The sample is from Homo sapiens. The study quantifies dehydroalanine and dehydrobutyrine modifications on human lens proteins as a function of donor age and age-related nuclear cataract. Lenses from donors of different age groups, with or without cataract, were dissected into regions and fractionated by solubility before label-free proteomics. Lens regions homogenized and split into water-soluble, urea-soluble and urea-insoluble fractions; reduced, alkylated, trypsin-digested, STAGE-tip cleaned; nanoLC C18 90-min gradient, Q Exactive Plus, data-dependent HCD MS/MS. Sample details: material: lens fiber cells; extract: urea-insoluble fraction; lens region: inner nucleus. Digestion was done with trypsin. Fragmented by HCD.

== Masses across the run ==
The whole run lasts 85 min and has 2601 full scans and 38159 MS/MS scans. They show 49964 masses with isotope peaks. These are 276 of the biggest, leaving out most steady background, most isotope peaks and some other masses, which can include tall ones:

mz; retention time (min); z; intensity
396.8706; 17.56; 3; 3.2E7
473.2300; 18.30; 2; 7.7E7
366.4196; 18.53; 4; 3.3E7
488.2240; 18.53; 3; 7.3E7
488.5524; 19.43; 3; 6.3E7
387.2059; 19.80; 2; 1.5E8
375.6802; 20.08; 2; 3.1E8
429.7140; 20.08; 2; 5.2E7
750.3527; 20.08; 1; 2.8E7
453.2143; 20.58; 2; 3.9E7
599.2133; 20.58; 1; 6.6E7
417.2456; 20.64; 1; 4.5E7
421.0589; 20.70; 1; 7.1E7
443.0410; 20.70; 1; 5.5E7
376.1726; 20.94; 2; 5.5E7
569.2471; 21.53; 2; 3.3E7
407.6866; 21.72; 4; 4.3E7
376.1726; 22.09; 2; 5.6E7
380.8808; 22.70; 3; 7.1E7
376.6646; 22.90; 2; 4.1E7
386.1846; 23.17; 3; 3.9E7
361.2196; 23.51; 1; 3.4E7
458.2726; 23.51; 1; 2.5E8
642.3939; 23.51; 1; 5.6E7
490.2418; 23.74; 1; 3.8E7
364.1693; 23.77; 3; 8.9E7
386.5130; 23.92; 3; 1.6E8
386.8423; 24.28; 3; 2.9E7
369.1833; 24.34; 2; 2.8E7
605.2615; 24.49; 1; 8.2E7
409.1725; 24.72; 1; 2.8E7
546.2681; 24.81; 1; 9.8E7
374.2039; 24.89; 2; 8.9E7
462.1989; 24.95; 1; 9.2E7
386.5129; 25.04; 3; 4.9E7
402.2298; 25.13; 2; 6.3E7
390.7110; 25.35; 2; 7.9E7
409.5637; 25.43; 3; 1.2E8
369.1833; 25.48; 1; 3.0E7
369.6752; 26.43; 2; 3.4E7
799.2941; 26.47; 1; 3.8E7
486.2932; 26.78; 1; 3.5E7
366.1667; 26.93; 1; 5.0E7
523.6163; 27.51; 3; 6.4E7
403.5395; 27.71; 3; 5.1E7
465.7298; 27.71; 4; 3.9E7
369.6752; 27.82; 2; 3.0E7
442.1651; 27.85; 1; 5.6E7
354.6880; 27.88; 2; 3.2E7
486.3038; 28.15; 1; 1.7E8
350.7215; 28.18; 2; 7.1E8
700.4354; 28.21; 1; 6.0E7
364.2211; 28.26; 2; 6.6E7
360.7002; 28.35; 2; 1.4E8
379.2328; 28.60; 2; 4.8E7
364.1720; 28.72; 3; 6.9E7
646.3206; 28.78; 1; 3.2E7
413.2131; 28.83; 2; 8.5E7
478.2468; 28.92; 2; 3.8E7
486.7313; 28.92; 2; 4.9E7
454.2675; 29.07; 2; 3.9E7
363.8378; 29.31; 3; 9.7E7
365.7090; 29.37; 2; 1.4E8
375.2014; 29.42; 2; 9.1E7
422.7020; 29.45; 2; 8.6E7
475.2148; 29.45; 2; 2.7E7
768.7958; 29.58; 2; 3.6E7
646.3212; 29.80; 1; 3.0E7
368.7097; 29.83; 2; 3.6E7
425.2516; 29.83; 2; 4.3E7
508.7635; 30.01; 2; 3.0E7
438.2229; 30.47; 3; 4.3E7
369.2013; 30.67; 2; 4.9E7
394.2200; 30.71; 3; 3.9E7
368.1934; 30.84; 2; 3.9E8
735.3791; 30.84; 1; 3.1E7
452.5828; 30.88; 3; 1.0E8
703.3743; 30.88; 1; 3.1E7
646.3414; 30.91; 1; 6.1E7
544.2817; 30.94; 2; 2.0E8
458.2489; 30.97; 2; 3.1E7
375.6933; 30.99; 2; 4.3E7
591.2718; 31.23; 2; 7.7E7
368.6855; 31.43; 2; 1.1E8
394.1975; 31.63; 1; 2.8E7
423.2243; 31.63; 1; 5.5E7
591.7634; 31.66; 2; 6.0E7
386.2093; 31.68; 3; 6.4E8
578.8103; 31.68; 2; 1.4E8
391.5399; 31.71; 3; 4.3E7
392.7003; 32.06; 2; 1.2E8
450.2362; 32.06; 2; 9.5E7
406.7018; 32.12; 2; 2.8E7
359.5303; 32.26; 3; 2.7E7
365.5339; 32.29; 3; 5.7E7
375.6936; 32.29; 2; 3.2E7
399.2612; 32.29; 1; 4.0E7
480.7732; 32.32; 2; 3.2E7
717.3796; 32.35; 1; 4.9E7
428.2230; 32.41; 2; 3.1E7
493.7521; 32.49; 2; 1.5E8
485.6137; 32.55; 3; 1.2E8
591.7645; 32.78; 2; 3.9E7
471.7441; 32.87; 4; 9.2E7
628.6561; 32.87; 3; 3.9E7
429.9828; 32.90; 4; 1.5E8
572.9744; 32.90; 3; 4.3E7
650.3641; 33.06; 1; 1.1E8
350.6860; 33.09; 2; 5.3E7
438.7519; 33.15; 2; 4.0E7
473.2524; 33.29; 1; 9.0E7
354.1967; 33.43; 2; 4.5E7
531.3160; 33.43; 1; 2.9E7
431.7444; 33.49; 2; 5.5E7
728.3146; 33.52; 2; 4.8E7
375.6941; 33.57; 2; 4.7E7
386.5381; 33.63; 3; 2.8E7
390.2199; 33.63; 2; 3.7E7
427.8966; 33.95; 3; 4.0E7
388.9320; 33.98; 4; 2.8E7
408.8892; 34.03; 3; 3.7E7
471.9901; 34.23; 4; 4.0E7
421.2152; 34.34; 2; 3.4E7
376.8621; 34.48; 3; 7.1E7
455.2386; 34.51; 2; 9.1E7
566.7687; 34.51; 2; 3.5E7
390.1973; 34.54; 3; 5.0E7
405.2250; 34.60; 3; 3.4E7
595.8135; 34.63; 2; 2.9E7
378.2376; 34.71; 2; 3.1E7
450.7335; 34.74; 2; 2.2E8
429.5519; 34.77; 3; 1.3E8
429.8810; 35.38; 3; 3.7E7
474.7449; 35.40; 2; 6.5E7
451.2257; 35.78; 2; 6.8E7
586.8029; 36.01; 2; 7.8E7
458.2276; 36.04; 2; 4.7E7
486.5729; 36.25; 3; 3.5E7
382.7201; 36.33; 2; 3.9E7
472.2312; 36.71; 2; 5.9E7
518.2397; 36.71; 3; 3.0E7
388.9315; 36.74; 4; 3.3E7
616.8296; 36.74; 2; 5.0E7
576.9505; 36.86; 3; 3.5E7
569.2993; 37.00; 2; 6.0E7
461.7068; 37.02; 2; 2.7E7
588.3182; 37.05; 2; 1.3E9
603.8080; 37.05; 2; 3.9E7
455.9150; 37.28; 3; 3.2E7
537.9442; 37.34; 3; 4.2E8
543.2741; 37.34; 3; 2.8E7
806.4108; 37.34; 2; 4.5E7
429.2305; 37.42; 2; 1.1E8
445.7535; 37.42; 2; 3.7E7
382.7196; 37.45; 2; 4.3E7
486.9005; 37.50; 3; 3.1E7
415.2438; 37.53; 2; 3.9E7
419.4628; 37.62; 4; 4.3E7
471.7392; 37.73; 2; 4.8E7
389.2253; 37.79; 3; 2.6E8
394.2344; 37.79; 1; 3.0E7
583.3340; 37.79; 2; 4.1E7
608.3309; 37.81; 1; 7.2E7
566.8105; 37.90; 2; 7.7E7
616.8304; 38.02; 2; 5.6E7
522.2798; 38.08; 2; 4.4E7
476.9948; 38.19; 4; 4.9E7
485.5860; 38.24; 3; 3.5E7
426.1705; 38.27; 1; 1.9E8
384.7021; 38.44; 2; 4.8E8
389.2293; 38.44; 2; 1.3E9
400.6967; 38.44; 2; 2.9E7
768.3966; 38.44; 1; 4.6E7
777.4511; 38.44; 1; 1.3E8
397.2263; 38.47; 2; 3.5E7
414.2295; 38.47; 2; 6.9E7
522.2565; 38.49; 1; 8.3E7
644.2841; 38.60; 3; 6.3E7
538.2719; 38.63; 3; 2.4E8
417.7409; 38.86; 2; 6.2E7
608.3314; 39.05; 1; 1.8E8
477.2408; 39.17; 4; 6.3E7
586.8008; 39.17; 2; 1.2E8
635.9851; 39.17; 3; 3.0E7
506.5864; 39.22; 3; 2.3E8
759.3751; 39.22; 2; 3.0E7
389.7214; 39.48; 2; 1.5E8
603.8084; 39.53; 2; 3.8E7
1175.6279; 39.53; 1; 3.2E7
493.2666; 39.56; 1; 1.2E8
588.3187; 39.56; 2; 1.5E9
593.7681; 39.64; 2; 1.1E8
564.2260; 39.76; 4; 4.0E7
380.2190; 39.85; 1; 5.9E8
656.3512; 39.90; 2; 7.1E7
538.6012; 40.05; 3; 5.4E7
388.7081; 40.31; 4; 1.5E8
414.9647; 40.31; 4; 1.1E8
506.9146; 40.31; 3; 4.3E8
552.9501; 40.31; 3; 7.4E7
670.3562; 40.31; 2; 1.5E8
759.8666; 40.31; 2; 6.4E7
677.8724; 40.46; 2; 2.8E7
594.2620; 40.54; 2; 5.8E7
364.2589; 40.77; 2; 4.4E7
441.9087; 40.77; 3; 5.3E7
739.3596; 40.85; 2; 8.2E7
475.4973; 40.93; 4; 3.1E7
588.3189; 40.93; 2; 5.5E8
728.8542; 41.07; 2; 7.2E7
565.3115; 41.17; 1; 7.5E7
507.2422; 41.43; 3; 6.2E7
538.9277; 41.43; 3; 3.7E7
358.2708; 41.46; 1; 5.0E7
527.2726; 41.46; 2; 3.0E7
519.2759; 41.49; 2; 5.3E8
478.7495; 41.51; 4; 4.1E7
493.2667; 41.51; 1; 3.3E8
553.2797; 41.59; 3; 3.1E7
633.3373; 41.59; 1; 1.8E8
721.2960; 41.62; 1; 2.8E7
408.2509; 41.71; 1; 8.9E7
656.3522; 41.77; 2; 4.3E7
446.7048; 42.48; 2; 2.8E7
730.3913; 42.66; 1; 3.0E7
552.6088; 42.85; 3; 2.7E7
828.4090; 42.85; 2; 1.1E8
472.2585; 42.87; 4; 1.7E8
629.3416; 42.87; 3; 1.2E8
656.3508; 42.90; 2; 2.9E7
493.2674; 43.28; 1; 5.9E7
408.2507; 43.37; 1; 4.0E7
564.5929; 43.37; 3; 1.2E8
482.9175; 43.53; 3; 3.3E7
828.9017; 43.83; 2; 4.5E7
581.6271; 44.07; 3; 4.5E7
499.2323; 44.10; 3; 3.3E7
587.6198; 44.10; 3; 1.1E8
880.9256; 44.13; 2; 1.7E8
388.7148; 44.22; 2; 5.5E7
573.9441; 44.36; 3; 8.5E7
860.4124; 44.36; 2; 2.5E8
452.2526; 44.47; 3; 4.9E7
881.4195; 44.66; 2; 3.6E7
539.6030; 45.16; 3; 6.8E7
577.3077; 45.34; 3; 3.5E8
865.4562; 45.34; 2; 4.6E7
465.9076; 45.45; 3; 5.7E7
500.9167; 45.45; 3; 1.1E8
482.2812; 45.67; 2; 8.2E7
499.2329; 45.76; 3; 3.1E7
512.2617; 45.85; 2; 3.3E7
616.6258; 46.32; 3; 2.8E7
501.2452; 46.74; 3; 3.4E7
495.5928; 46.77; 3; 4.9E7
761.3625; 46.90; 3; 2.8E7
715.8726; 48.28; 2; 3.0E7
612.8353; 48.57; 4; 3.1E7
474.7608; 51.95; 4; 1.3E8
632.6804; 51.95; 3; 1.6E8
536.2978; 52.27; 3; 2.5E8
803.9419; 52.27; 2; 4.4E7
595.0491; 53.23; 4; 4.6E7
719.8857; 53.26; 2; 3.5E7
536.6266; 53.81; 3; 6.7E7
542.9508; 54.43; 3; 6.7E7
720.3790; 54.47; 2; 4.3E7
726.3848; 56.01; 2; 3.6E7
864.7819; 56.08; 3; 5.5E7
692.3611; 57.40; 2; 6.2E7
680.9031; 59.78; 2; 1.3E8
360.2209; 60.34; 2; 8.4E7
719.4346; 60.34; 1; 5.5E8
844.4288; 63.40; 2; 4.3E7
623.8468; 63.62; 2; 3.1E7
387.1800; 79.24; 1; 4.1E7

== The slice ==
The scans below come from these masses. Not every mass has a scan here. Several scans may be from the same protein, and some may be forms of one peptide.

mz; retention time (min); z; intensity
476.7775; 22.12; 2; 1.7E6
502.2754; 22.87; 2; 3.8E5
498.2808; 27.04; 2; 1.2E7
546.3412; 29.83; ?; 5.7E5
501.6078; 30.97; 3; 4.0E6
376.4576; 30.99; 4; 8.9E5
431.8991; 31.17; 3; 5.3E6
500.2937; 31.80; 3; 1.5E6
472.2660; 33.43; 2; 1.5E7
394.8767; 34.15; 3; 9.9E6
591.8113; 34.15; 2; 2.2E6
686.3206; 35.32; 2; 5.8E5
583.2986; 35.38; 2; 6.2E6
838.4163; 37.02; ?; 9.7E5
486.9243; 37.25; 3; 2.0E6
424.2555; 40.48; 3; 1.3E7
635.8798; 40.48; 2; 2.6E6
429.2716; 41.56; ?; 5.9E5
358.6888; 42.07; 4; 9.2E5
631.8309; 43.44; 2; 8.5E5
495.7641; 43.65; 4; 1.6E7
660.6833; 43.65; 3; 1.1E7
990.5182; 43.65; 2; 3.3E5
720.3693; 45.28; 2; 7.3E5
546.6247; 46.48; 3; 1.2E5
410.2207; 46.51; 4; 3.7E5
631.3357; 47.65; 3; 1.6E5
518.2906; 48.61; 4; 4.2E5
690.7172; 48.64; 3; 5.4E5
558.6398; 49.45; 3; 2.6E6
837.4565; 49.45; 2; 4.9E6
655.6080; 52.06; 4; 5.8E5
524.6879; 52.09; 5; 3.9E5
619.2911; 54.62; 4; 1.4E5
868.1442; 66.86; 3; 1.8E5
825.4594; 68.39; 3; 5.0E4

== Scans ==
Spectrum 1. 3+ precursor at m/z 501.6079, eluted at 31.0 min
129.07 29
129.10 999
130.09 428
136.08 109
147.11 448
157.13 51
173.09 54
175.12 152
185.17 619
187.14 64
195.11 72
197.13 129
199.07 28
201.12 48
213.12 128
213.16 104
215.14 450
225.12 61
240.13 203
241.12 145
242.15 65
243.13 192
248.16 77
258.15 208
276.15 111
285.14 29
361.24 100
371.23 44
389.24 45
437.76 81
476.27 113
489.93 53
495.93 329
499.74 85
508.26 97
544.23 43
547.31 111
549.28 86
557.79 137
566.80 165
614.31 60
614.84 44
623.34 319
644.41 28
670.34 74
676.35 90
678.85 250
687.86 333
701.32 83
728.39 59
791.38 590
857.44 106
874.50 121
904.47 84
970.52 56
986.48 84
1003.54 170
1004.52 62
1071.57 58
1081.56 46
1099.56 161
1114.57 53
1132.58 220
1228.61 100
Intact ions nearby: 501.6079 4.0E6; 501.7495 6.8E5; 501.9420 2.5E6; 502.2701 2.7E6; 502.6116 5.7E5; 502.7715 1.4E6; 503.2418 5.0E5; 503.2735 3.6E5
Proposed sequence: KEIEETERVLEK
Certainty: firm, 99%
Other possibilities: -
Peaks accounted for:
- y1-H2O, 129.10
- y1-NH3, 130.09
- y1, 147.11
- internal VL-CO, 185.17
- internal VL, 213.16
- internal EI-CO, 215.14
- internal EI-H2O, 225.12
- b2-H2O, 240.13
- b2-NH3, 241.12
- internal EI, 243.13
- b2, 258.15
- y2, 276.15
- b3, 371.23
- y3, 389.24
- y7++, 437.76
- precursor-NH3+++, 495.93
- b8-NH3++, 499.74
- b8++, 508.26
- b9-NH3++, 549.28
- b9++, 557.79
- y9++, 566.80
- y10-NH3++, 614.84
- y10++, 623.34
- y5, 644.41
- b11-NH3++, 670.34
- b11++, 678.85
- y11++, 687.86
- y7, 874.50
- y8, 1003.54
- b9, 1114.57
- y9, 1132.58

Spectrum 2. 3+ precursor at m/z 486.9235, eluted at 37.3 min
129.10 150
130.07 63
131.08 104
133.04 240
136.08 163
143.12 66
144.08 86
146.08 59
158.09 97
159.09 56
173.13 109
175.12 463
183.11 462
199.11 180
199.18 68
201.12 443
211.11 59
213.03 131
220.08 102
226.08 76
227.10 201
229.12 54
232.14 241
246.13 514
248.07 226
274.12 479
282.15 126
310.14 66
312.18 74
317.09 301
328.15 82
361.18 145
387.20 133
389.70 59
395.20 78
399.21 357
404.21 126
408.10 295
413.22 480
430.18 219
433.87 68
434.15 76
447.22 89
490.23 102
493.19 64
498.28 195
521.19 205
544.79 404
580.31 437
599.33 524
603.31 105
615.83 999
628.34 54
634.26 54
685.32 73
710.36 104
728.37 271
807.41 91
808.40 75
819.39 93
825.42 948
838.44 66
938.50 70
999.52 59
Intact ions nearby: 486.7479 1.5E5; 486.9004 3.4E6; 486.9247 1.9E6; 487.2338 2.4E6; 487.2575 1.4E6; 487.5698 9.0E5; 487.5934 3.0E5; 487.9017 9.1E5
Proposed sequence: EVAALRSQ[+0.9840]LEEGR
Certainty: good, 95%
Other possibilities: -
Peaks accounted for:
- y1-NH3, 158.09
- y1, 175.12
- a2, 201.12
- b2-H2O, 211.11
- b2, 229.12
- y2, 232.14
- b3-H2O, 282.15
- b6-NH3++, 312.18
- y3, 361.18
- y10+++, 387.20
- y9++, 544.79
- y10++, 580.31
- y5, 603.31
- y11++, 615.83
- y7, 819.39
- b8-H2O, 838.44

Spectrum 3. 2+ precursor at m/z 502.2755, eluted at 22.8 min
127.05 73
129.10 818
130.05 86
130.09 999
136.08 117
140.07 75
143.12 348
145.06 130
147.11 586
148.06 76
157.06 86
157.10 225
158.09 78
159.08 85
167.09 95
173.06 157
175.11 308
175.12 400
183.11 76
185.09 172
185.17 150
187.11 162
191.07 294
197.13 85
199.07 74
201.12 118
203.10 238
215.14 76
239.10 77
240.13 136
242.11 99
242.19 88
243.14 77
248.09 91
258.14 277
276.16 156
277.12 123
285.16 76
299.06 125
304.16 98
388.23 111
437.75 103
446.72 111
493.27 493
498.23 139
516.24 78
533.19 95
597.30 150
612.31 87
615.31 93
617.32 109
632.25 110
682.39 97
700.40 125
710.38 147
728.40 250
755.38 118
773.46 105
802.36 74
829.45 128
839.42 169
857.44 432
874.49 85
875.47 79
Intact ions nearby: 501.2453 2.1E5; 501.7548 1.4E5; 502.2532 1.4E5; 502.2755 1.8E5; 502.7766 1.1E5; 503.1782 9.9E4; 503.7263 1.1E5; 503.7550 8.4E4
Compared with scan 1, the neutral mass is about 499.27 Da lighter. Recurring here: scan 1's y1, y2 and y7++. Shifted by that mass: scan 1's b9 to 615.31 (b5 here).
Proposed sequence: ETERVLEK
Certainty: firm, 99%
Other possibilities: -
Peaks accounted for:
- y1-H2O, 129.10
- y1-NH3, 130.09
- y1, 147.11
- a2, 203.10
- internal LE-CO, 215.14
- internal LE, 243.14
- y2-H2O, 258.14
- y2, 276.16
- y7++, 437.75
- precursor-H2O++, 493.27
- b4-H2O, 498.23
- b4, 516.24
- b5-H2O, 597.30
- b5, 615.31
- a6, 700.40
- b6-H2O, 710.38
- b6, 728.40
- y6, 773.46
- b7-H2O, 839.42
- b7, 857.44

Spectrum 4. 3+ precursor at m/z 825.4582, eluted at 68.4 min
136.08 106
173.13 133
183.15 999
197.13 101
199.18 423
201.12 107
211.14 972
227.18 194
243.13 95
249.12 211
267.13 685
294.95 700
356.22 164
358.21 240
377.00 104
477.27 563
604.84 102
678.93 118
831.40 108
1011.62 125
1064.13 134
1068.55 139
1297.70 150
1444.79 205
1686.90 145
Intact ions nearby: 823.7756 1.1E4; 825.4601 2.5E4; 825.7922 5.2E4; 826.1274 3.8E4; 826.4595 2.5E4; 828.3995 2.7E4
Proposed sequence: IIEIEGNRLTSAFIETPIPLFT
Certainty: good, 90%
Other possibilities: -
Peaks accounted for:
- internal PI-CO, 183.15
- a2, 199.18
- internal PI, 211.14
- b2, 227.18
- internal IE, 243.13
- y2-H2O, 249.12
- y2, 267.13
- b3, 356.22
- internal PLF, 358.21
- y4, 477.27
- b11-H2O++, 604.84
- b12, 1297.70
- b13, 1444.79
- b15, 1686.90

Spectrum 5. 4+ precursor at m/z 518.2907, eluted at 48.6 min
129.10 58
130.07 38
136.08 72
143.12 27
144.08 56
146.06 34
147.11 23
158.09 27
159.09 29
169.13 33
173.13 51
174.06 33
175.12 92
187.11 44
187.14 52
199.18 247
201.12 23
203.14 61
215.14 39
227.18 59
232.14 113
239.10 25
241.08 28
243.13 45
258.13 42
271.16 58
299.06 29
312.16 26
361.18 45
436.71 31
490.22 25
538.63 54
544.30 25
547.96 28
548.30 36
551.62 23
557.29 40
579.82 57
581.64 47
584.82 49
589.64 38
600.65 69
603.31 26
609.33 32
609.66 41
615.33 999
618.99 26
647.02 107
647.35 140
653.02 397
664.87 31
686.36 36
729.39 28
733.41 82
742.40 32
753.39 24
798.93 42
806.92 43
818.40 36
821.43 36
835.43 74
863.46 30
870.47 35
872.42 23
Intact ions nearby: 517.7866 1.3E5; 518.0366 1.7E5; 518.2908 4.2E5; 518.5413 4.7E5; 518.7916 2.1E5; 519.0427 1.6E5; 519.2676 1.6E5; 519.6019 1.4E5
Compared with scan 2, the neutral mass is about 611.39 Da heavier. The peaks in common include that scan's y1, y2, y3 and y5.
Proposed sequence: LLTEREVAALRSQLEEGR
Certainty: firm, 99%
Other possibilities: -
Peaks accounted for:
- y1-NH3, 158.09
- y1, 175.12
- internal LT-CO, 187.14
- a2, 199.18
- internal LT, 215.14
- b2, 227.18
- y2, 232.14
- internal LE, 243.13
- y3, 361.18
- y4, 490.22
- y14+++, 538.63
- y9++, 544.30
- y10++, 579.82
- y15+++, 581.64
- y5, 603.31
- y11++, 615.33
- y17+++, 653.02
- y12++, 664.87
- y13++, 729.39
- y14-NH3++, 798.93
- y7, 818.40
- y15-NH3++, 863.46

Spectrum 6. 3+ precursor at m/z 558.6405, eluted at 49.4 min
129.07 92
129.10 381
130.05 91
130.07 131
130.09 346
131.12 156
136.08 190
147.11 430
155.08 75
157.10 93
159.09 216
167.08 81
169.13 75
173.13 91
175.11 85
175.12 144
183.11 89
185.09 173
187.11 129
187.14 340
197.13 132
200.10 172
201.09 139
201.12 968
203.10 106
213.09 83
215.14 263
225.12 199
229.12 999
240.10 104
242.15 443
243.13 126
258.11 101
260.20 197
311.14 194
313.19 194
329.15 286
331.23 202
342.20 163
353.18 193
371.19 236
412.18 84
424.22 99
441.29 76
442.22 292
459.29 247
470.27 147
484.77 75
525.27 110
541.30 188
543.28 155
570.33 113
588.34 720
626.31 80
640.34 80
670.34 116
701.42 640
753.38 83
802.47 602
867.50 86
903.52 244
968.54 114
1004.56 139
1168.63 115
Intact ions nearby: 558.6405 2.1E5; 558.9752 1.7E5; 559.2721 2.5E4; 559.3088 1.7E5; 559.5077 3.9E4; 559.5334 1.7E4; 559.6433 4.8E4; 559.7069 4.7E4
Proposed sequence: VELQAQ[+0.9840]TTTLEQAIK
Certainty: good, 95%
Other possibilities: -
Peaks accounted for:
- y1-H2O, 129.10
- y1-NH3, 130.09
- y1, 147.11
- internal TT-CO, 175.11
- internal TT-H2O, 185.09
- internal TL-CO, 187.14
- internal TL-H2O, 197.13
- internal QA, 200.10
- internal AQ[+0.9840], 201.09
- a2, 201.12
- internal TT, 203.10
- internal TL, 215.14
- internal EL-H2O, 225.12
- b2, 229.12
- internal EQ-H2O, 240.10
- internal LQ, 242.15
- internal EL, 243.13
- internal EQ, 258.11
- y2, 260.20
- internal LQA, 313.19
- internal QAQ[+0.9840], 329.15
- y3, 331.23
- b3, 342.20
- internal ELQ-H2O, 353.18
- internal ELQ, 371.19
- y4-H2O, 441.29
- y4, 459.29
- b4, 470.27
- b5, 541.30
- y5-H2O, 570.33
- y5, 588.34
- b6, 670.34
- y6, 701.42
- b7-H2O, 753.38
- y7, 802.47
- y8, 903.52
- y9, 1004.56

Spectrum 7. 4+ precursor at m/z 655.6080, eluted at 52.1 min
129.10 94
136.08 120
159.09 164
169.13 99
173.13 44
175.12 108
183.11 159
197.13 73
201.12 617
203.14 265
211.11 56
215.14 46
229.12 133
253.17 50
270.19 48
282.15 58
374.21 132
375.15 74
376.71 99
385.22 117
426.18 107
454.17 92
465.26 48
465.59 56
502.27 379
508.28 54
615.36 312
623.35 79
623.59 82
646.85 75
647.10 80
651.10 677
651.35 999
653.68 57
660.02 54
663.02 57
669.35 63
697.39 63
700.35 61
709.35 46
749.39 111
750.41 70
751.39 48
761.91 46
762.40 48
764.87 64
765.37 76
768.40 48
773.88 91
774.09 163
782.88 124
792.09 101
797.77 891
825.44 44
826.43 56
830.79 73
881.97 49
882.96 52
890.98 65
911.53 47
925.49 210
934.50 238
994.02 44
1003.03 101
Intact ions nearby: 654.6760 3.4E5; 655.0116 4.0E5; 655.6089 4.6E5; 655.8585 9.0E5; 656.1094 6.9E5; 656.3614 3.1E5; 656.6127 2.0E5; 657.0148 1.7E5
Relative to scan 2, this peptide measures about 1160.65 Da heavier. Shared peaks include that scan's b2 and y1. Moved by the same mass, divided by the ion's charge: scan 2's y10+++ to 774.09 (y20+++ here).
Proposed sequence: EVAALRSQLEEGREVLSHLQAQR
Certainty: firm, 99%
Other possibilities: -
Peaks accounted for:
- y1, 175.12
- a2, 201.12
- b2-H2O, 211.11
- b2, 229.12
- internal LR, 270.19
- b3-H2O, 282.15
- y3, 374.21
- y6++, 376.71
- internal REV, 385.22
- y12+++, 465.26
- y12+++ isotope, 465.59
- y4, 502.27
- y13+++, 508.28
- y5, 615.36
- b6-NH3, 623.35
- precursor-H2O++++, 651.10
- precursor-NH3++++, 651.35
- y12++, 697.39
- y19+++, 750.41
- y13++, 761.91
- y20+++, 774.09
- y21+++, 797.77
- b15-H2O++, 825.44
- y14++, 826.43
- y22+++, 830.79
- b16++, 890.98
- b17-H2O++, 925.49
- b17++, 934.50
- b18-H2O++, 994.02
- b18++, 1003.03

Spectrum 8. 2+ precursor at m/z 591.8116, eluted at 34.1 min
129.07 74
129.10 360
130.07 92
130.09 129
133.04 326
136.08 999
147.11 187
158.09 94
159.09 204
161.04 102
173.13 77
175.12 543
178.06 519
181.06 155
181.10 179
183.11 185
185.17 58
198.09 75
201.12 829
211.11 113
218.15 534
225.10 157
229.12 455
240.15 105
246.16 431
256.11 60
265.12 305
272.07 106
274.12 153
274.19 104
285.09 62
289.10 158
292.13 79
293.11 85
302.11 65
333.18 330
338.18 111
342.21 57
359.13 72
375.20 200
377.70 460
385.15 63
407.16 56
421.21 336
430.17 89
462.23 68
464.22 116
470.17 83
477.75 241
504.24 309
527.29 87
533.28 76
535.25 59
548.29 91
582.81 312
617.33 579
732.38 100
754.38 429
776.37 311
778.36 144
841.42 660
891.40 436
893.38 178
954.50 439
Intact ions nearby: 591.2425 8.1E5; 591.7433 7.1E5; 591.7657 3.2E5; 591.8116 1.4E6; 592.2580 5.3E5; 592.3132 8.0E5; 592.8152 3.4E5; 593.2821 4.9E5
Proposed sequence: EVLSHLQ[+0.9840]AQ[+0.9840]R
Certainty: firm, 99%
Other possibilities: -
Peaks accounted for:
- y1-NH3, 158.09
- y1, 175.12
- a2, 201.12
- b2-H2O, 211.11
- internal SH, 225.10
- b2, 229.12
- internal LSH, 338.18
- b3, 342.21
- y3, 375.20
- y6++, 377.70
- y7++, 421.21
- y8++, 477.75
- y4, 504.24
- y9++, 527.29
- b5-H2O, 548.29
- precursor-H2O++, 582.81
- y5, 617.33
- y6, 754.38
- y7, 841.42
- y8, 954.50

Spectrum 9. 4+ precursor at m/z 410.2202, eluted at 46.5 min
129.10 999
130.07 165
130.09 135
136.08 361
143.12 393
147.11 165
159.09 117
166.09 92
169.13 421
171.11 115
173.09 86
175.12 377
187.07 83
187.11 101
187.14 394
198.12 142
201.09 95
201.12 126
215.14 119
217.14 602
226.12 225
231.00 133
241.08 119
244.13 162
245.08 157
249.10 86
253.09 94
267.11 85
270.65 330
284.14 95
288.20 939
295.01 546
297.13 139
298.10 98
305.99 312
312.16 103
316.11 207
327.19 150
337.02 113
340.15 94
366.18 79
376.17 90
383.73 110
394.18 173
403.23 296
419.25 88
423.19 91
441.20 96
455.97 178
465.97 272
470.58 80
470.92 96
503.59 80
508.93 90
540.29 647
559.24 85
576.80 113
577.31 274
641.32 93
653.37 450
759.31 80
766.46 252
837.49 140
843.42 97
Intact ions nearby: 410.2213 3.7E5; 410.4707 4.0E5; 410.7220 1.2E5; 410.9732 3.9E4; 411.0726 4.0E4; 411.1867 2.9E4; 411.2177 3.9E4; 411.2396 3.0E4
Proposed sequence: LN[+0.9840]KEADEALLHN[+0.9840]LR
Certainty: good, 90%
Other possibilities: LNKEADEALLHN[+0.9840]LR with an M+1 precursor [speculative, 5%]
Deamidation and a 13C precursor both add about 1 Da.
Peaks accounted for (top candidate):
- y1, 175.12
- a2, 201.12
- y4++, 270.65
- y2, 288.20
- internal EAD-H2O, 298.10
- internal EAD, 316.11
- y5++, 327.19
- internal LHN[+0.9840], 366.18
- y6++, 383.73
- y3, 403.23
- y7++, 419.25
- y12+++, 470.58
- y12+++ isotope, 470.92
- y13+++, 508.93
- y4, 540.29
- y10++, 576.80
- y11++, 641.32
- y5, 653.37
- y6, 766.46
- y7, 837.49

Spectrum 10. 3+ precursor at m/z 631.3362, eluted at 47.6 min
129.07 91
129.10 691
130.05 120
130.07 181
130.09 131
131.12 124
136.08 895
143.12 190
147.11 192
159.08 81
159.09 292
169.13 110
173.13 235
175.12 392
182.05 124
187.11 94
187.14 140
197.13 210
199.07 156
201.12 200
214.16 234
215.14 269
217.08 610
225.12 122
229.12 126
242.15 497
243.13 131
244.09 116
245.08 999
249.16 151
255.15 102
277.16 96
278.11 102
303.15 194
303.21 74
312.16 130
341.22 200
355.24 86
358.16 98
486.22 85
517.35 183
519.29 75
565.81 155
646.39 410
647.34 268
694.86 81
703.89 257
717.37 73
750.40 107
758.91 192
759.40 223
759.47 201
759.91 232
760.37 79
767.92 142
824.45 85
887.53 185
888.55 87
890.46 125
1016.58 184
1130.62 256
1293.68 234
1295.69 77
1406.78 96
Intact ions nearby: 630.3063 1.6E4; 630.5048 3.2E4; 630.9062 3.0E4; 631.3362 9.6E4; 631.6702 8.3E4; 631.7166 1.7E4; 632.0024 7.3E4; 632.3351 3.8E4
Proposed sequence: DEIQLYNEQIETLRK
Certainty: firm, 99%
Other possibilities: -
Peaks accounted for:
- y1-H2O, 129.10
- y1-NH3, 130.09
- Imm-Y, 136.08
- y1, 147.11
- internal TL-CO, 187.14
- internal TL-H2O, 197.13
- internal IQ-CO, 214.16
- internal TL, 215.14
- a2, 217.08
- internal EI-H2O, 225.12
- internal IQ, 242.15
- internal EI, 243.13
- internal NE, 244.09
- b2, 245.08
- internal LY-CO, 249.16
- internal LY, 277.16
- internal YN, 278.11
- y2, 303.21
- internal IQL, 355.24
- b3, 358.16
- b4, 486.22
- y4, 517.35
- y9++, 565.81
- y5, 646.39
- y10++, 647.34
- y11++, 703.89
- y12-H2O++, 758.91
- y12-NH3++, 759.40
- y6, 759.47
- y12++, 767.92
- y13++, 824.45
- y7, 887.53
- y8, 1016.58
- y9, 1130.62
- y10, 1293.68
- y11, 1406.78

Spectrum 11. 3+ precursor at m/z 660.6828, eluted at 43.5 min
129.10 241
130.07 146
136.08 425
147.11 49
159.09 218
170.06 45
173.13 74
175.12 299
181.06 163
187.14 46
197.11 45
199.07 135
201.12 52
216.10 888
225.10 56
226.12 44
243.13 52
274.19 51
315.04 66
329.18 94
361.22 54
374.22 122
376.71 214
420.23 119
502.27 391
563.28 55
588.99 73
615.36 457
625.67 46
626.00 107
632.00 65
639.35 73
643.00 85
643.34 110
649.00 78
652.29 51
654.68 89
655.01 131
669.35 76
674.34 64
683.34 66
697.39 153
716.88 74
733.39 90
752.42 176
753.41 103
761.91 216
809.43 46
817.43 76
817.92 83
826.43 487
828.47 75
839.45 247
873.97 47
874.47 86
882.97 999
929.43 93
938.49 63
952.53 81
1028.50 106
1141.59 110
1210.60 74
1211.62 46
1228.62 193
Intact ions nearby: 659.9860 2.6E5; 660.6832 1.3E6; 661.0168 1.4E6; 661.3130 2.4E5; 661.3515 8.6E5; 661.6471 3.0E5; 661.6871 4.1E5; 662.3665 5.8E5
Compared with scan 7, this peptide measures about 639.38 Da lighter. Recurring here: that scan's y1, y3, y4, y5, y6++, y12++, y13++ and y14++. Shifted by that mass, divided by the ion's charge: scan 7's b18++ to 683.34 (b12++ here).
Proposed sequence: SQLEEGREVLSHLQAQR
Certainty: firm, 99%
Other possibilities: -
Peaks accounted for:
- internal LS-CO, 173.13
- y1, 175.12
- internal SH-CO, 197.11
- b2-NH3, 199.07
- internal LS, 201.12
- b2, 216.10
- internal SH, 225.10
- internal LE, 243.13
- b3, 329.18
- y3, 374.22
- y6++, 376.71
- y7++, 420.23
- y4, 502.27
- y15+++, 588.99
- y5, 615.36
- precursor-H2O+++, 654.68
- precursor-NH3+++, 655.01
- b12-H2O++, 674.34
- b12++, 683.34
- y12++, 697.39
- y6, 752.42
- y13++, 761.91
- y14-H2O++, 817.43
- y14-NH3++, 817.92
- y14++, 826.43
- y7, 839.45
- y15-H2O++, 873.97
- y15-H2O++ isotope, 874.47
- y15++, 882.97
- b8, 929.43
- y16-NH3++, 938.49
- y8, 952.53
- b9, 1028.50
- b10, 1141.59
- b11-H2O, 1210.60
- b11, 1228.62

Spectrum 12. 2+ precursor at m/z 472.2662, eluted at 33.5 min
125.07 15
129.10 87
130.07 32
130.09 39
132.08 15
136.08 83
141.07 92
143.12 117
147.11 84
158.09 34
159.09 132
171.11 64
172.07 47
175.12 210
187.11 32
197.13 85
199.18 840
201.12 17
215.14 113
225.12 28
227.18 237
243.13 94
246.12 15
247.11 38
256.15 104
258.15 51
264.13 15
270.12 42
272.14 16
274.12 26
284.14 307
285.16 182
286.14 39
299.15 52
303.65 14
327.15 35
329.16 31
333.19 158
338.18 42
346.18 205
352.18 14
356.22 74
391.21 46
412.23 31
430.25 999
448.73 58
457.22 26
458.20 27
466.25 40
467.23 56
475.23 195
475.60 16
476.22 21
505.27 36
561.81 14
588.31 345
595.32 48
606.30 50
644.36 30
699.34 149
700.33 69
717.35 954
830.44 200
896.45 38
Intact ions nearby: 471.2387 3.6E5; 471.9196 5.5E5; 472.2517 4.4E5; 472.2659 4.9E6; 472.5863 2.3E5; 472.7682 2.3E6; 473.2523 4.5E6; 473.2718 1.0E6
Proposed sequence: IIEIEGNR
Certainty: firm, 99%
Other possibilities: -
Peaks accounted for:
- y1-NH3, 158.09
- internal GN, 172.07
- y1, 175.12
- a2, 199.18
- internal IE-CO, 215.14
- internal IE-H2O, 225.12
- b2, 227.18
- internal IE, 243.13
- y2-NH3, 272.14
- y3-NH3, 329.16
- y3, 346.18
- b3, 356.22
- y4-H2O, 457.22
- y4-NH3, 458.20
- y4, 475.23
- y5, 588.31
- y6-H2O, 699.34
- y6-NH3, 700.33
- y6, 717.35
- y7, 830.44

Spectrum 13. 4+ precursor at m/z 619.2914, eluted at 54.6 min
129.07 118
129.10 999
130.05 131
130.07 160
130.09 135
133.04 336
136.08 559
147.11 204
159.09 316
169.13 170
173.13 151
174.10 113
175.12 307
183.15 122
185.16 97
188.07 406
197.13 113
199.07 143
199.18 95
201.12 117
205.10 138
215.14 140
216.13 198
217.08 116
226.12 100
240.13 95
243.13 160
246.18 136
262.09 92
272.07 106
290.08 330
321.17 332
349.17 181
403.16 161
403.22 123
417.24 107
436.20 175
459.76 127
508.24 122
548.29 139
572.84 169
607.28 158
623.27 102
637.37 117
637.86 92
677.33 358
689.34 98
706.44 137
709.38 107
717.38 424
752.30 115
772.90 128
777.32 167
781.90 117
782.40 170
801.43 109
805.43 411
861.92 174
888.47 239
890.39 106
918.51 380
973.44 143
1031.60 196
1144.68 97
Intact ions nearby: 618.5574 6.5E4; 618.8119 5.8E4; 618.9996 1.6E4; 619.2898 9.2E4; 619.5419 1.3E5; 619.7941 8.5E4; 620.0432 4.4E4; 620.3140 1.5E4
Proposed sequence: SKYEN[+0.9840]EC[+57.0215]EC[+57.0215]Q[+0.9840]LLLKEMLER
Certainty: good, 95%
Other possibilities: -
Peaks accounted for:
- Imm-C(cam), 133.04
- Imm-Y, 136.08
- y1, 175.12
- b2, 216.13
- internal C[+57.0215]Q[+0.9840]L, 403.16
- y6++, 403.22
- y3, 417.24
- y7++, 459.76
- b4, 508.24
- y4, 548.29
- y9++, 572.84
- b5, 623.27
- y5, 677.33
- y11++, 717.38
- y12-H2O++, 772.90
- y12++, 781.90
- y12++ isotope, 782.40
- y6, 805.43
- y13++, 861.92
- y7, 918.51
- y8, 1031.60
- y9, 1144.68

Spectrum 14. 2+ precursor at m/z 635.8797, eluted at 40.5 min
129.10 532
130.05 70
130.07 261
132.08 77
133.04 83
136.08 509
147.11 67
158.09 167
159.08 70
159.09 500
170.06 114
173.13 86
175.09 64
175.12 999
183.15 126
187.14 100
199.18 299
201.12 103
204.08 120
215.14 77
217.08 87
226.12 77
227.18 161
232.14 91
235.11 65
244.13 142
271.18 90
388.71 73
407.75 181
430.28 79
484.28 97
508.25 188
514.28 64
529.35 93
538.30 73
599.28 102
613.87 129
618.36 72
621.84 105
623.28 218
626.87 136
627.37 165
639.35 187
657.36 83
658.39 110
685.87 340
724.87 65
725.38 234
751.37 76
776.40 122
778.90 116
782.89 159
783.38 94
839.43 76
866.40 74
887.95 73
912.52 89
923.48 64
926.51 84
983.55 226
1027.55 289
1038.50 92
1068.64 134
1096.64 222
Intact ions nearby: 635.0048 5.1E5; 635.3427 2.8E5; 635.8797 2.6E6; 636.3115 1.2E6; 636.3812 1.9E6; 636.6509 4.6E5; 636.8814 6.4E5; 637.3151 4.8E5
Proposed sequence: LLTEREVAALR
Certainty: firm, 99%
Other possibilities: -
Peaks accounted for:
- y1-NH3, 158.09
- y1, 175.12
- a2, 199.18
- b2, 227.18
- y2-NH3, 271.18
- y7++, 407.75
- y4, 430.28
- y9-NH3++, 514.28
- y5, 529.35
- precursor-H2O++, 626.87
- precursor-H2O++ isotope, 627.37
- y6, 658.39
- b8, 912.52
- y8-NH3, 926.51
- b9, 983.55
- y9-NH3, 1027.55
- a10, 1068.64
- b10, 1096.64

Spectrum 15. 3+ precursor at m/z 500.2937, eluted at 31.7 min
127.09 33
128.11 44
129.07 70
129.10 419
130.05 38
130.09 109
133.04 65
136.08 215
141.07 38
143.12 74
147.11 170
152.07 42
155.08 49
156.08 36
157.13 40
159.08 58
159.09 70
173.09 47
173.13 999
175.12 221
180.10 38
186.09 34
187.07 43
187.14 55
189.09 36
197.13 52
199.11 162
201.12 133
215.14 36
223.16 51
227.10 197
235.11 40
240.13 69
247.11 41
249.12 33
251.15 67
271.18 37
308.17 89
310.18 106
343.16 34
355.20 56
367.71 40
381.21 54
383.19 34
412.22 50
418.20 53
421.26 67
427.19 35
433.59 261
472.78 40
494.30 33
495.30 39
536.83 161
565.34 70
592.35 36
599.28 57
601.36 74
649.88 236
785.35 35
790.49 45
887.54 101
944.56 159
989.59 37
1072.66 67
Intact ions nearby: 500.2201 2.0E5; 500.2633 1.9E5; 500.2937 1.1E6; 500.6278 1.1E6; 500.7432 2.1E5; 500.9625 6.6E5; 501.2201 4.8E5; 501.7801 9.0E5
Proposed sequence: SLPEKGPPKALAYK
Certainty: firm, 99%
Other possibilities: -
Peaks accounted for:
- internal GP-CO, 127.09
- y1-H2O, 129.10
- y1-NH3, 130.09
- Imm-Y, 136.08
- y1, 147.11
- internal GP, 155.08
- a2, 173.13
- internal PE-CO, 199.11
- b2, 201.12
- internal PE, 227.10
- internal AY, 235.11
- y2, 310.18
- b7++, 355.20
- y3, 381.21
- internal PEKG, 412.22
- y12+++, 433.59
- y9++, 472.78
- y4, 494.30
- y10++, 536.83
- y5, 565.34
- y11-H2O++, 592.35
- y11++, 601.36
- y12++, 649.88
- y7, 790.49
- y8, 887.54
- y9, 944.56
- y10, 1072.66

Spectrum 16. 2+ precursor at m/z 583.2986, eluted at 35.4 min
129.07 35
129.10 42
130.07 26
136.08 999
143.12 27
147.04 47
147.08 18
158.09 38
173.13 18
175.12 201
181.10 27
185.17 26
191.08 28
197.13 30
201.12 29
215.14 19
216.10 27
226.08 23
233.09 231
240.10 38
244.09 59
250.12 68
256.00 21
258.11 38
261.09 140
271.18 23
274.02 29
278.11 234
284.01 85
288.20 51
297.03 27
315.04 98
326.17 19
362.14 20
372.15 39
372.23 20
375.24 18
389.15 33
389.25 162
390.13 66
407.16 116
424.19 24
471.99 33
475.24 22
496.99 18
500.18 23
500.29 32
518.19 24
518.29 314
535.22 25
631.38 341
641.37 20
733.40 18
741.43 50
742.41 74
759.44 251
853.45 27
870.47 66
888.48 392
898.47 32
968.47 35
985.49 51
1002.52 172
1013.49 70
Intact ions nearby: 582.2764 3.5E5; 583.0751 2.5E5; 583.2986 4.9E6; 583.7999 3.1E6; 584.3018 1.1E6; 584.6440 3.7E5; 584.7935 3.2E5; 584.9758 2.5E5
Proposed sequence: YNEQIETLR
Certainty: firm, 99%
Other possibilities: -
Peaks accounted for:
- Imm-Y, 136.08
- y1-NH3, 158.09
- y1, 175.12
- internal TL-H2O, 197.13
- internal TL, 215.14
- internal NE-CO, 216.10
- internal NE-H2O, 226.08
- internal EQ-H2O, 240.10
- internal NE, 244.09
- a2, 250.12
- internal EQ, 258.11
- b2-NH3, 261.09
- y2-NH3, 271.18
- b2, 278.11
- y2, 288.20
- internal NEQ, 372.15
- y3-NH3, 372.23
- b3-H2O, 389.15
- y3, 389.25
- b3-NH3, 390.13
- b3, 407.16
- y4-H2O, 500.29
- b4-NH3, 518.19
- y4, 518.29
- b4, 535.22
- y5, 631.38
- y6-H2O, 741.43
- y6-NH3, 742.41
- y6, 759.44
- y7-H2O, 870.47
- y7, 888.48
- y8-NH3, 985.49
- y8, 1002.52

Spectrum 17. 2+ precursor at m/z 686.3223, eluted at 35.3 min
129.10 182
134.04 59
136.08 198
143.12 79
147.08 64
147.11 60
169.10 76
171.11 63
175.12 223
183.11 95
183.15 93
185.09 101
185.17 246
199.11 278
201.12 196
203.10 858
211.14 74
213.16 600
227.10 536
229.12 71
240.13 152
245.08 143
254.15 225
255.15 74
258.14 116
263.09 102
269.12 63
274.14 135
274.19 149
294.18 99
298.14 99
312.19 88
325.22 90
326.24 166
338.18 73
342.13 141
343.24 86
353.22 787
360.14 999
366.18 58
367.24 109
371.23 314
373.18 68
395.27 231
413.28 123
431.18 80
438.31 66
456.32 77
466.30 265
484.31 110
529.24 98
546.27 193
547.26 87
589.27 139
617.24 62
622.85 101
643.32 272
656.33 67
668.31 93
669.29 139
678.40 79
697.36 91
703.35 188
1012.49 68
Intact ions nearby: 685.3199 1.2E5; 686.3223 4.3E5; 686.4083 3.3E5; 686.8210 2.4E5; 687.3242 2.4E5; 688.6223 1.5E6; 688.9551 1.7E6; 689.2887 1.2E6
Proposed sequence: EVSPLTQEGAPED
Certainty: firm, 99%
Other possibilities: -
Peaks accounted for:
- y1, 134.04
- a2, 201.12
- b2, 229.12
- y2-H2O, 245.08
- y2, 263.09
- b3-H2O, 298.14
- y3-H2O, 342.13
- y3, 360.14
- y4, 431.18
- y6, 617.24
- b10, 1012.49

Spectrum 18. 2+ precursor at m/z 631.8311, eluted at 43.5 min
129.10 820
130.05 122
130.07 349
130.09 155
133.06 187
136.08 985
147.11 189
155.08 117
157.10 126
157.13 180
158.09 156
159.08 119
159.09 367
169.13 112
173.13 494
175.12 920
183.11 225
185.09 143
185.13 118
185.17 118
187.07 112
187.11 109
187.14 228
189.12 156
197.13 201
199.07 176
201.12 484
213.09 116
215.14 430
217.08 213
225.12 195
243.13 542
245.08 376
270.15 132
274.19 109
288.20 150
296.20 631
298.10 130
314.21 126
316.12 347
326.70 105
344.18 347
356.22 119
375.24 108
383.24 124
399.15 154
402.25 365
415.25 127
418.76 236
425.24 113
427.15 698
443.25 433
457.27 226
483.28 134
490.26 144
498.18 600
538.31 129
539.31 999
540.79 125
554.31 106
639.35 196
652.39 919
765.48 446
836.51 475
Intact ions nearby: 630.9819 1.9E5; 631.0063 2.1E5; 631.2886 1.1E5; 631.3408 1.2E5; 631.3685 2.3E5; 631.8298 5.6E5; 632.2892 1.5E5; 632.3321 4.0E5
Proposed sequence: E[-18.0106]ADEALLHNLR
Certainty: fair, 70%
Other possibilities: EADE[-18.0106]ALLHNLR [speculative, 10%]; EAD[-18.0106]EALLHNLR [speculative, 5%]
Too few site-determining ions to place the modification firmly.
Peaks accounted for (top candidate):
- a2, 155.08
- y1-NH3, 158.09
- y1, 175.12
- y2, 288.20
- b3, 298.10
- internal ADE, 316.12
- y5++, 326.70
- y6++, 383.24
- a4, 399.15
- y3, 402.25
- y7++, 418.76
- b4, 427.15
- y8++, 483.28
- b5, 498.18
- y4, 539.31
- y9++, 540.79
- y5, 652.39
- y6, 765.48
- y7, 836.51

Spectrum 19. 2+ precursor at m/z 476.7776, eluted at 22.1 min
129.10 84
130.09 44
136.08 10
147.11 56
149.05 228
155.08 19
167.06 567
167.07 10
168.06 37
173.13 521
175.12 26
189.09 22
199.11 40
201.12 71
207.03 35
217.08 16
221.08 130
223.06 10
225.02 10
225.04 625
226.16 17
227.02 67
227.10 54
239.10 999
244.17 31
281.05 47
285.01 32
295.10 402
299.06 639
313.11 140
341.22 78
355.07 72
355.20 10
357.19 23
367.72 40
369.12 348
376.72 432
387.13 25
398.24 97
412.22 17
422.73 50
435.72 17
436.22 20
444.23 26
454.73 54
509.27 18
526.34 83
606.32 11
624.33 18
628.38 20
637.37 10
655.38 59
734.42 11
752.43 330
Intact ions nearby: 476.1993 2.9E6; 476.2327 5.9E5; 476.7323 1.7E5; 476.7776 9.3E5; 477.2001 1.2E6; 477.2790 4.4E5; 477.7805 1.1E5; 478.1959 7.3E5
Against scan 15, this peptide measures about 546.32 Da lighter. The peaks in common include that scan's b2, b7++ and y1. Shifted by that mass, divided by the ion's charge: scan 15's y7 to 244.17 (y2 here), y8 to 341.22 (y3 here), y9 to 398.24 (y4 here), y10 to 526.34 (y5 here), y12++ to 376.72 (y7++ here).
Proposed sequence: SLPEKGPPK
Certainty: firm, 99%
Other possibilities: -
Peaks accounted for:
- y1-H2O, 129.10
- y1-NH3, 130.09
- y1, 147.11
- a2, 173.13
- b2, 201.12
- y2-H2O, 226.16
- y2, 244.17
- y3, 341.22
- b7++, 355.20
- y7-H2O++, 367.72
- y7++, 376.72
- y4, 398.24
- internal PEKG, 412.22
- internal PEKGP, 509.27
- y5, 526.34
- y6-H2O, 637.37
- y6, 655.38
- y7-H2O, 734.42
- y7, 752.43

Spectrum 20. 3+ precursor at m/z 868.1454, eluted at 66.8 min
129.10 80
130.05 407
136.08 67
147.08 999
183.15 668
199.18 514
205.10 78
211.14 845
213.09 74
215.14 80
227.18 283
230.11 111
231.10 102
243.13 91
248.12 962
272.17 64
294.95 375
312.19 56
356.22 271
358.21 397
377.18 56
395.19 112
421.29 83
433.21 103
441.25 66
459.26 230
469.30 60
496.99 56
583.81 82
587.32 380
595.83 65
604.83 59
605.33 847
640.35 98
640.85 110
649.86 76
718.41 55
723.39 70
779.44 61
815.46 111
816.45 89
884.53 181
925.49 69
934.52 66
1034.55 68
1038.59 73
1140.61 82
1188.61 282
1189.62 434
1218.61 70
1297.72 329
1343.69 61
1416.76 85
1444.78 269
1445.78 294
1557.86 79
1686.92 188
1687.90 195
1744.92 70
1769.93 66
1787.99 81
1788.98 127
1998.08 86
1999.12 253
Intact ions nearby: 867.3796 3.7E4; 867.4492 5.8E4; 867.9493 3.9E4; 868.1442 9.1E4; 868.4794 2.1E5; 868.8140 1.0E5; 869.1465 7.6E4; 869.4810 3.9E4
Relative to scan 4, the neutral mass is about 128.06 Da heavier. Recurring here: scan 4's b2, b3, b12, b13 and b15. Moved by the same mass: that scan's y2 to 395.19 (y3 here), y4 to 605.33 (y5 here).
Proposed sequence: IIEIEGNRLTSAFIETPIPLFTQ
Certainty: firm, 99%
Other possibilities: -
Peaks accounted for:
- y1-NH3, 130.05
- y1, 147.08
- internal PI-CO, 183.15
- a2, 199.18
- internal PI, 211.14
- internal LT, 215.14
- b2, 227.18
- y2-H2O, 230.11
- y2-NH3, 231.10
- internal IE, 243.13
- y2, 248.12
- internal TPI, 312.19
- b3, 356.22
- internal PLF, 358.21
- y3-H2O, 377.18
- y3, 395.19
- internal PLFT, 459.26
- b4, 469.30
- y5-H2O, 587.32
- b11-H2O++, 604.83
- y5, 605.33
- b12-H2O++, 640.35
- b12-NH3++, 640.85
- y6, 718.41
- b14++, 779.44
- y7, 815.46
- b9, 1038.59
- y10-H2O, 1140.61
- y21++, 1188.61
- b12, 1297.72
- b13, 1444.78
- y13-H2O, 1445.78
- b14, 1557.86
- b15, 1686.92
- b16-H2O, 1769.93
- b18, 1998.08

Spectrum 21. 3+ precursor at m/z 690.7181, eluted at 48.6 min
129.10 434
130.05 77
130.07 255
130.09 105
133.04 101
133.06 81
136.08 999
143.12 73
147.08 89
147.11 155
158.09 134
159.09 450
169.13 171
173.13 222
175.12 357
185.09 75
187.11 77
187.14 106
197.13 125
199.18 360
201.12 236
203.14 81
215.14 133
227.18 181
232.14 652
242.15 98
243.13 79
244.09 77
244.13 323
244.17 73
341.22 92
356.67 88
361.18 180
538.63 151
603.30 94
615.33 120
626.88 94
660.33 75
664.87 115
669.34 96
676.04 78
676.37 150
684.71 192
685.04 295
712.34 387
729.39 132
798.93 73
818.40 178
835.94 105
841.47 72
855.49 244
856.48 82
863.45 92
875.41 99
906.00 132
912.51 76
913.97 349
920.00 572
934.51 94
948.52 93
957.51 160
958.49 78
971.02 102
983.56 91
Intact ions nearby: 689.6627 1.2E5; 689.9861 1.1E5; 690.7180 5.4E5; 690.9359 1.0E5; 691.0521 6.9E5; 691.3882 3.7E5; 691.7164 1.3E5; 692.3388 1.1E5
Same neutral mass as scan 5, at another charge and at about the same time. The peaks in common include that scan's y1, y2, y3, y5, y7, y11++, y12++ and y13++.
Proposed sequence: LLTEREVAALRSQLEEGR
Certainty: firm, 99%
Other possibilities: -
Peaks accounted for:
- y1-NH3, 158.09
- y1, 175.12
- internal LT-CO, 187.14
- internal LT-H2O, 197.13
- a2, 199.18
- internal LT, 215.14
- b2, 227.18
- y2, 232.14
- internal QL, 242.15
- internal LE, 243.13
- y3, 361.18
- y5, 603.30
- y11++, 615.33
- b11++, 626.88
- y12++, 664.87
- precursor-H2O+++, 684.71
- precursor-NH3+++, 685.04
- y13++, 729.39
- y14-NH3++, 798.93
- y7, 818.40
- b7, 841.47
- b15++, 855.49
- y15-NH3++, 863.45
- b8, 912.51
- y16-NH3++, 913.97
- b16++, 920.00
- b17++, 948.52
- b9, 983.56

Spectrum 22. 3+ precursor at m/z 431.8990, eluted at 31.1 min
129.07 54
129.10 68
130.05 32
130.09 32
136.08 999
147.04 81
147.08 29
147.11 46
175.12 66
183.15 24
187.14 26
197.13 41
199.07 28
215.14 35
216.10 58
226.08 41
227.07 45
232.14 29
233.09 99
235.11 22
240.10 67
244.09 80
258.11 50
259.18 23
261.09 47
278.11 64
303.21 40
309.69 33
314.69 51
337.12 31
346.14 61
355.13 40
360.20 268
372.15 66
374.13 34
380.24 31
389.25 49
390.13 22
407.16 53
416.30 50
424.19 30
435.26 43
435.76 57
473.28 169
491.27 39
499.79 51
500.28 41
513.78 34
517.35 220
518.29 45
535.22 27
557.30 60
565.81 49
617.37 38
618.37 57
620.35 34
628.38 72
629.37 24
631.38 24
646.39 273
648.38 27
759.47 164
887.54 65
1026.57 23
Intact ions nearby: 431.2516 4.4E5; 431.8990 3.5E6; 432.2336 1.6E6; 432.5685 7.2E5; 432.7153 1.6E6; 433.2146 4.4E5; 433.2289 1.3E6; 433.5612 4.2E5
Compared with scan 16, the neutral mass is about 128.09 Da heavier. The peaks in common include that scan's b2, b3 and b4. Shifted by that mass: scan 16's y1 to 303.21 (y2 here), y2 to 416.30 (y3 here), y3 to 517.35 (y4 here), y4 to 646.39 (y5 here), y5 to 759.47 (y6 here).
Proposed sequence: YNEQIETLRK
Certainty: firm, 99%
Other possibilities: -
Peaks accounted for:
- y1-H2O, 129.10
- y1-NH3, 130.09
- Imm-Y, 136.08
- y1, 147.11
- internal TL-CO, 187.14
- internal TL-H2O, 197.13
- internal TL, 215.14
- internal NE-CO, 216.10
- internal NE-H2O, 226.08
- internal EQ-H2O, 240.10
- internal NE, 244.09
- internal EQ, 258.11
- y4++, 259.18
- b2-NH3, 261.09
- b2, 278.11
- y2, 303.21
- y5-H2O++, 314.69
- internal NEQ, 372.15
- y6++, 380.24
- b3-NH3, 390.13
- b3, 407.16
- y3, 416.30
- y7-H2O++, 435.26
- y7-NH3++, 435.76
- y8-H2O++, 499.79
- y8-NH3++, 500.28
- y4, 517.35
- b4, 535.22
- y9-NH3++, 557.30
- y9++, 565.81
- y5-H2O, 628.38
- y5, 646.39
- y6, 759.47
- y7, 887.54

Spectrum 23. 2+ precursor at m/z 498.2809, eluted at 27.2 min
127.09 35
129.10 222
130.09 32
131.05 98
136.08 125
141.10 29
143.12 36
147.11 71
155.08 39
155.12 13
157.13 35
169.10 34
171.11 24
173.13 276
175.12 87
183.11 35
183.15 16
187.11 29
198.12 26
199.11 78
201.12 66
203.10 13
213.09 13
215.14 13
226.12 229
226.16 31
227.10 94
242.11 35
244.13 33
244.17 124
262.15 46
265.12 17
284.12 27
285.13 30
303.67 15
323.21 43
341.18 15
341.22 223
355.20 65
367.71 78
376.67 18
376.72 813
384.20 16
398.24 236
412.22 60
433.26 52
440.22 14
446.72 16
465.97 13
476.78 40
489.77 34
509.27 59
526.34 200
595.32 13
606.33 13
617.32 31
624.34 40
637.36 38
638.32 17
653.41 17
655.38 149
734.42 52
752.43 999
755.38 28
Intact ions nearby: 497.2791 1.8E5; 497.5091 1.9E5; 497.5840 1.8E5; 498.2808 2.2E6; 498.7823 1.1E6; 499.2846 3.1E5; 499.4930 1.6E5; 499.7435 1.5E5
Against scan 19, this peptide measures about 43.01 Da heavier. Recurring here: scan 19's y1, y2, y3, y4, y5, y6, y7 and y7++. Moved by the same mass: that scan's b2 to 244.13.
Proposed sequence: [+43.0058]-SLPEKGPPK
Certainty: good, 90%
Other possibilities: -
Peaks accounted for:
- internal GP-CO, 127.09
- y1-H2O, 129.10
- y1-NH3, 130.09
- b1, 131.05
- y1, 147.11
- internal GP, 155.08
- internal PE-CO, 199.11
- b2-H2O, 226.12
- y2-H2O, 226.16
- internal PE, 227.10
- b2, 244.13
- y2, 244.17
- y3-H2O, 323.21
- b3, 341.18
- y3, 341.22
- internal PEK, 355.20
- y7-H2O++, 367.71
- y7++, 376.72
- y4, 398.24
- internal PEKG, 412.22
- y8++, 433.26
- precursor-NH3++, 489.77
- internal PEKGP, 509.27
- y5, 526.34
- internal PEKGPP, 606.33
- y6-H2O, 637.36
- b6-NH3, 638.32
- y6, 655.38
- y7-H2O, 734.42
- y7, 752.43

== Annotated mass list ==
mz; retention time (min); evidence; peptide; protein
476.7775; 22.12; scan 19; SLPEKGPPK; BFSP1
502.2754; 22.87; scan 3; ETERVLEK; BFSP1
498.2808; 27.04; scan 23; [+43.0058]-SLPEKGPPK; BFSP1
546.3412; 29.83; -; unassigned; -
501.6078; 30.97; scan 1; KEIEETERVLEK; BFSP1
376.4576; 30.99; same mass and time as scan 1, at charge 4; KEIEETERVLEK; BFSP1
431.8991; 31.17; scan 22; YNEQIETLRK; BFSP1
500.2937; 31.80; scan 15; SLPEKGPPKALAYK; BFSP1
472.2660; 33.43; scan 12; IIEIEGNR; BFSP1
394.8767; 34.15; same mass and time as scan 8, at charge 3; EVLSHLQ[+0.9840]AQ[+0.9840]R; BFSP1
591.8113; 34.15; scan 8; EVLSHLQ[+0.9840]AQ[+0.9840]R; BFSP1
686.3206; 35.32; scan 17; EVSPLTQEGAPED; BFSP1
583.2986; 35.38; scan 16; YNEQIETLR; BFSP1
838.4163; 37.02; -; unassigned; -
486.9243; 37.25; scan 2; EVAALRSQ[+0.9840]LEEGR; BFSP1
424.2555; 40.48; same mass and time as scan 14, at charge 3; LLTEREVAALR; BFSP1
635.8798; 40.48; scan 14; LLTEREVAALR; BFSP1
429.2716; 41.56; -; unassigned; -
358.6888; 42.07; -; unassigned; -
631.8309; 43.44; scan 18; E[-18.0106]ADEALLHNLR (site uncertain); BFSP1
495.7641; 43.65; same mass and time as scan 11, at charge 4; SQLEEGREVLSHLQAQR; BFSP1
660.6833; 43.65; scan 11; SQLEEGREVLSHLQAQR; BFSP1
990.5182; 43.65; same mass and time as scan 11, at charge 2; SQLEEGREVLSHLQAQR; BFSP1
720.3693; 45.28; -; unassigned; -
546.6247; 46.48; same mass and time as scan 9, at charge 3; LN[+0.9840]KEADEALLHN[+0.9840]LR; BFSP1
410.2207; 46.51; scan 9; LN[+0.9840]KEADEALLHN[+0.9840]LR; BFSP1
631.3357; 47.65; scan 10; DEIQLYNEQIETLRK; BFSP1
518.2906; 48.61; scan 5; LLTEREVAALRSQLEEGR; BFSP1
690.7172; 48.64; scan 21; LLTEREVAALRSQLEEGR; BFSP1
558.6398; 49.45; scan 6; VELQAQ[+0.9840]TTTLEQAIK; BFSP1
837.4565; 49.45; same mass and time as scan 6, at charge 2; VELQAQ[+0.9840]TTTLEQAIK; BFSP1
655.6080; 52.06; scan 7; EVAALRSQLEEGREVLSHLQAQR; BFSP1
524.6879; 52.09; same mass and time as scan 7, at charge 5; EVAALRSQLEEGREVLSHLQAQR; BFSP1
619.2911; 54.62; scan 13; SKYEN[+0.9840]EC[+57.0215]EC[+57.0215]Q[+0.9840]LLLKEMLER; BFSP1
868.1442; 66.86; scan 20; IIEIEGNRLTSAFIETPIPLFTQ; BFSP1
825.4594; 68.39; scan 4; IIEIEGNRLTSAFIETPIPLFT; BFSP1

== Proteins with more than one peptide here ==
- Scans 1, 2, 3, 4, 5, 6, 7, 8, 9, 10, 11, 12, 13, 14, 15, 16, 17, 18, 19, 20, 21, 22 and 23: 21 peptides of Filensin (BFSP1, Q12934). These scans cover residues 125-157, 212-254, 262-287, 312-334, 418-430 and 607-620 of its 665 residues.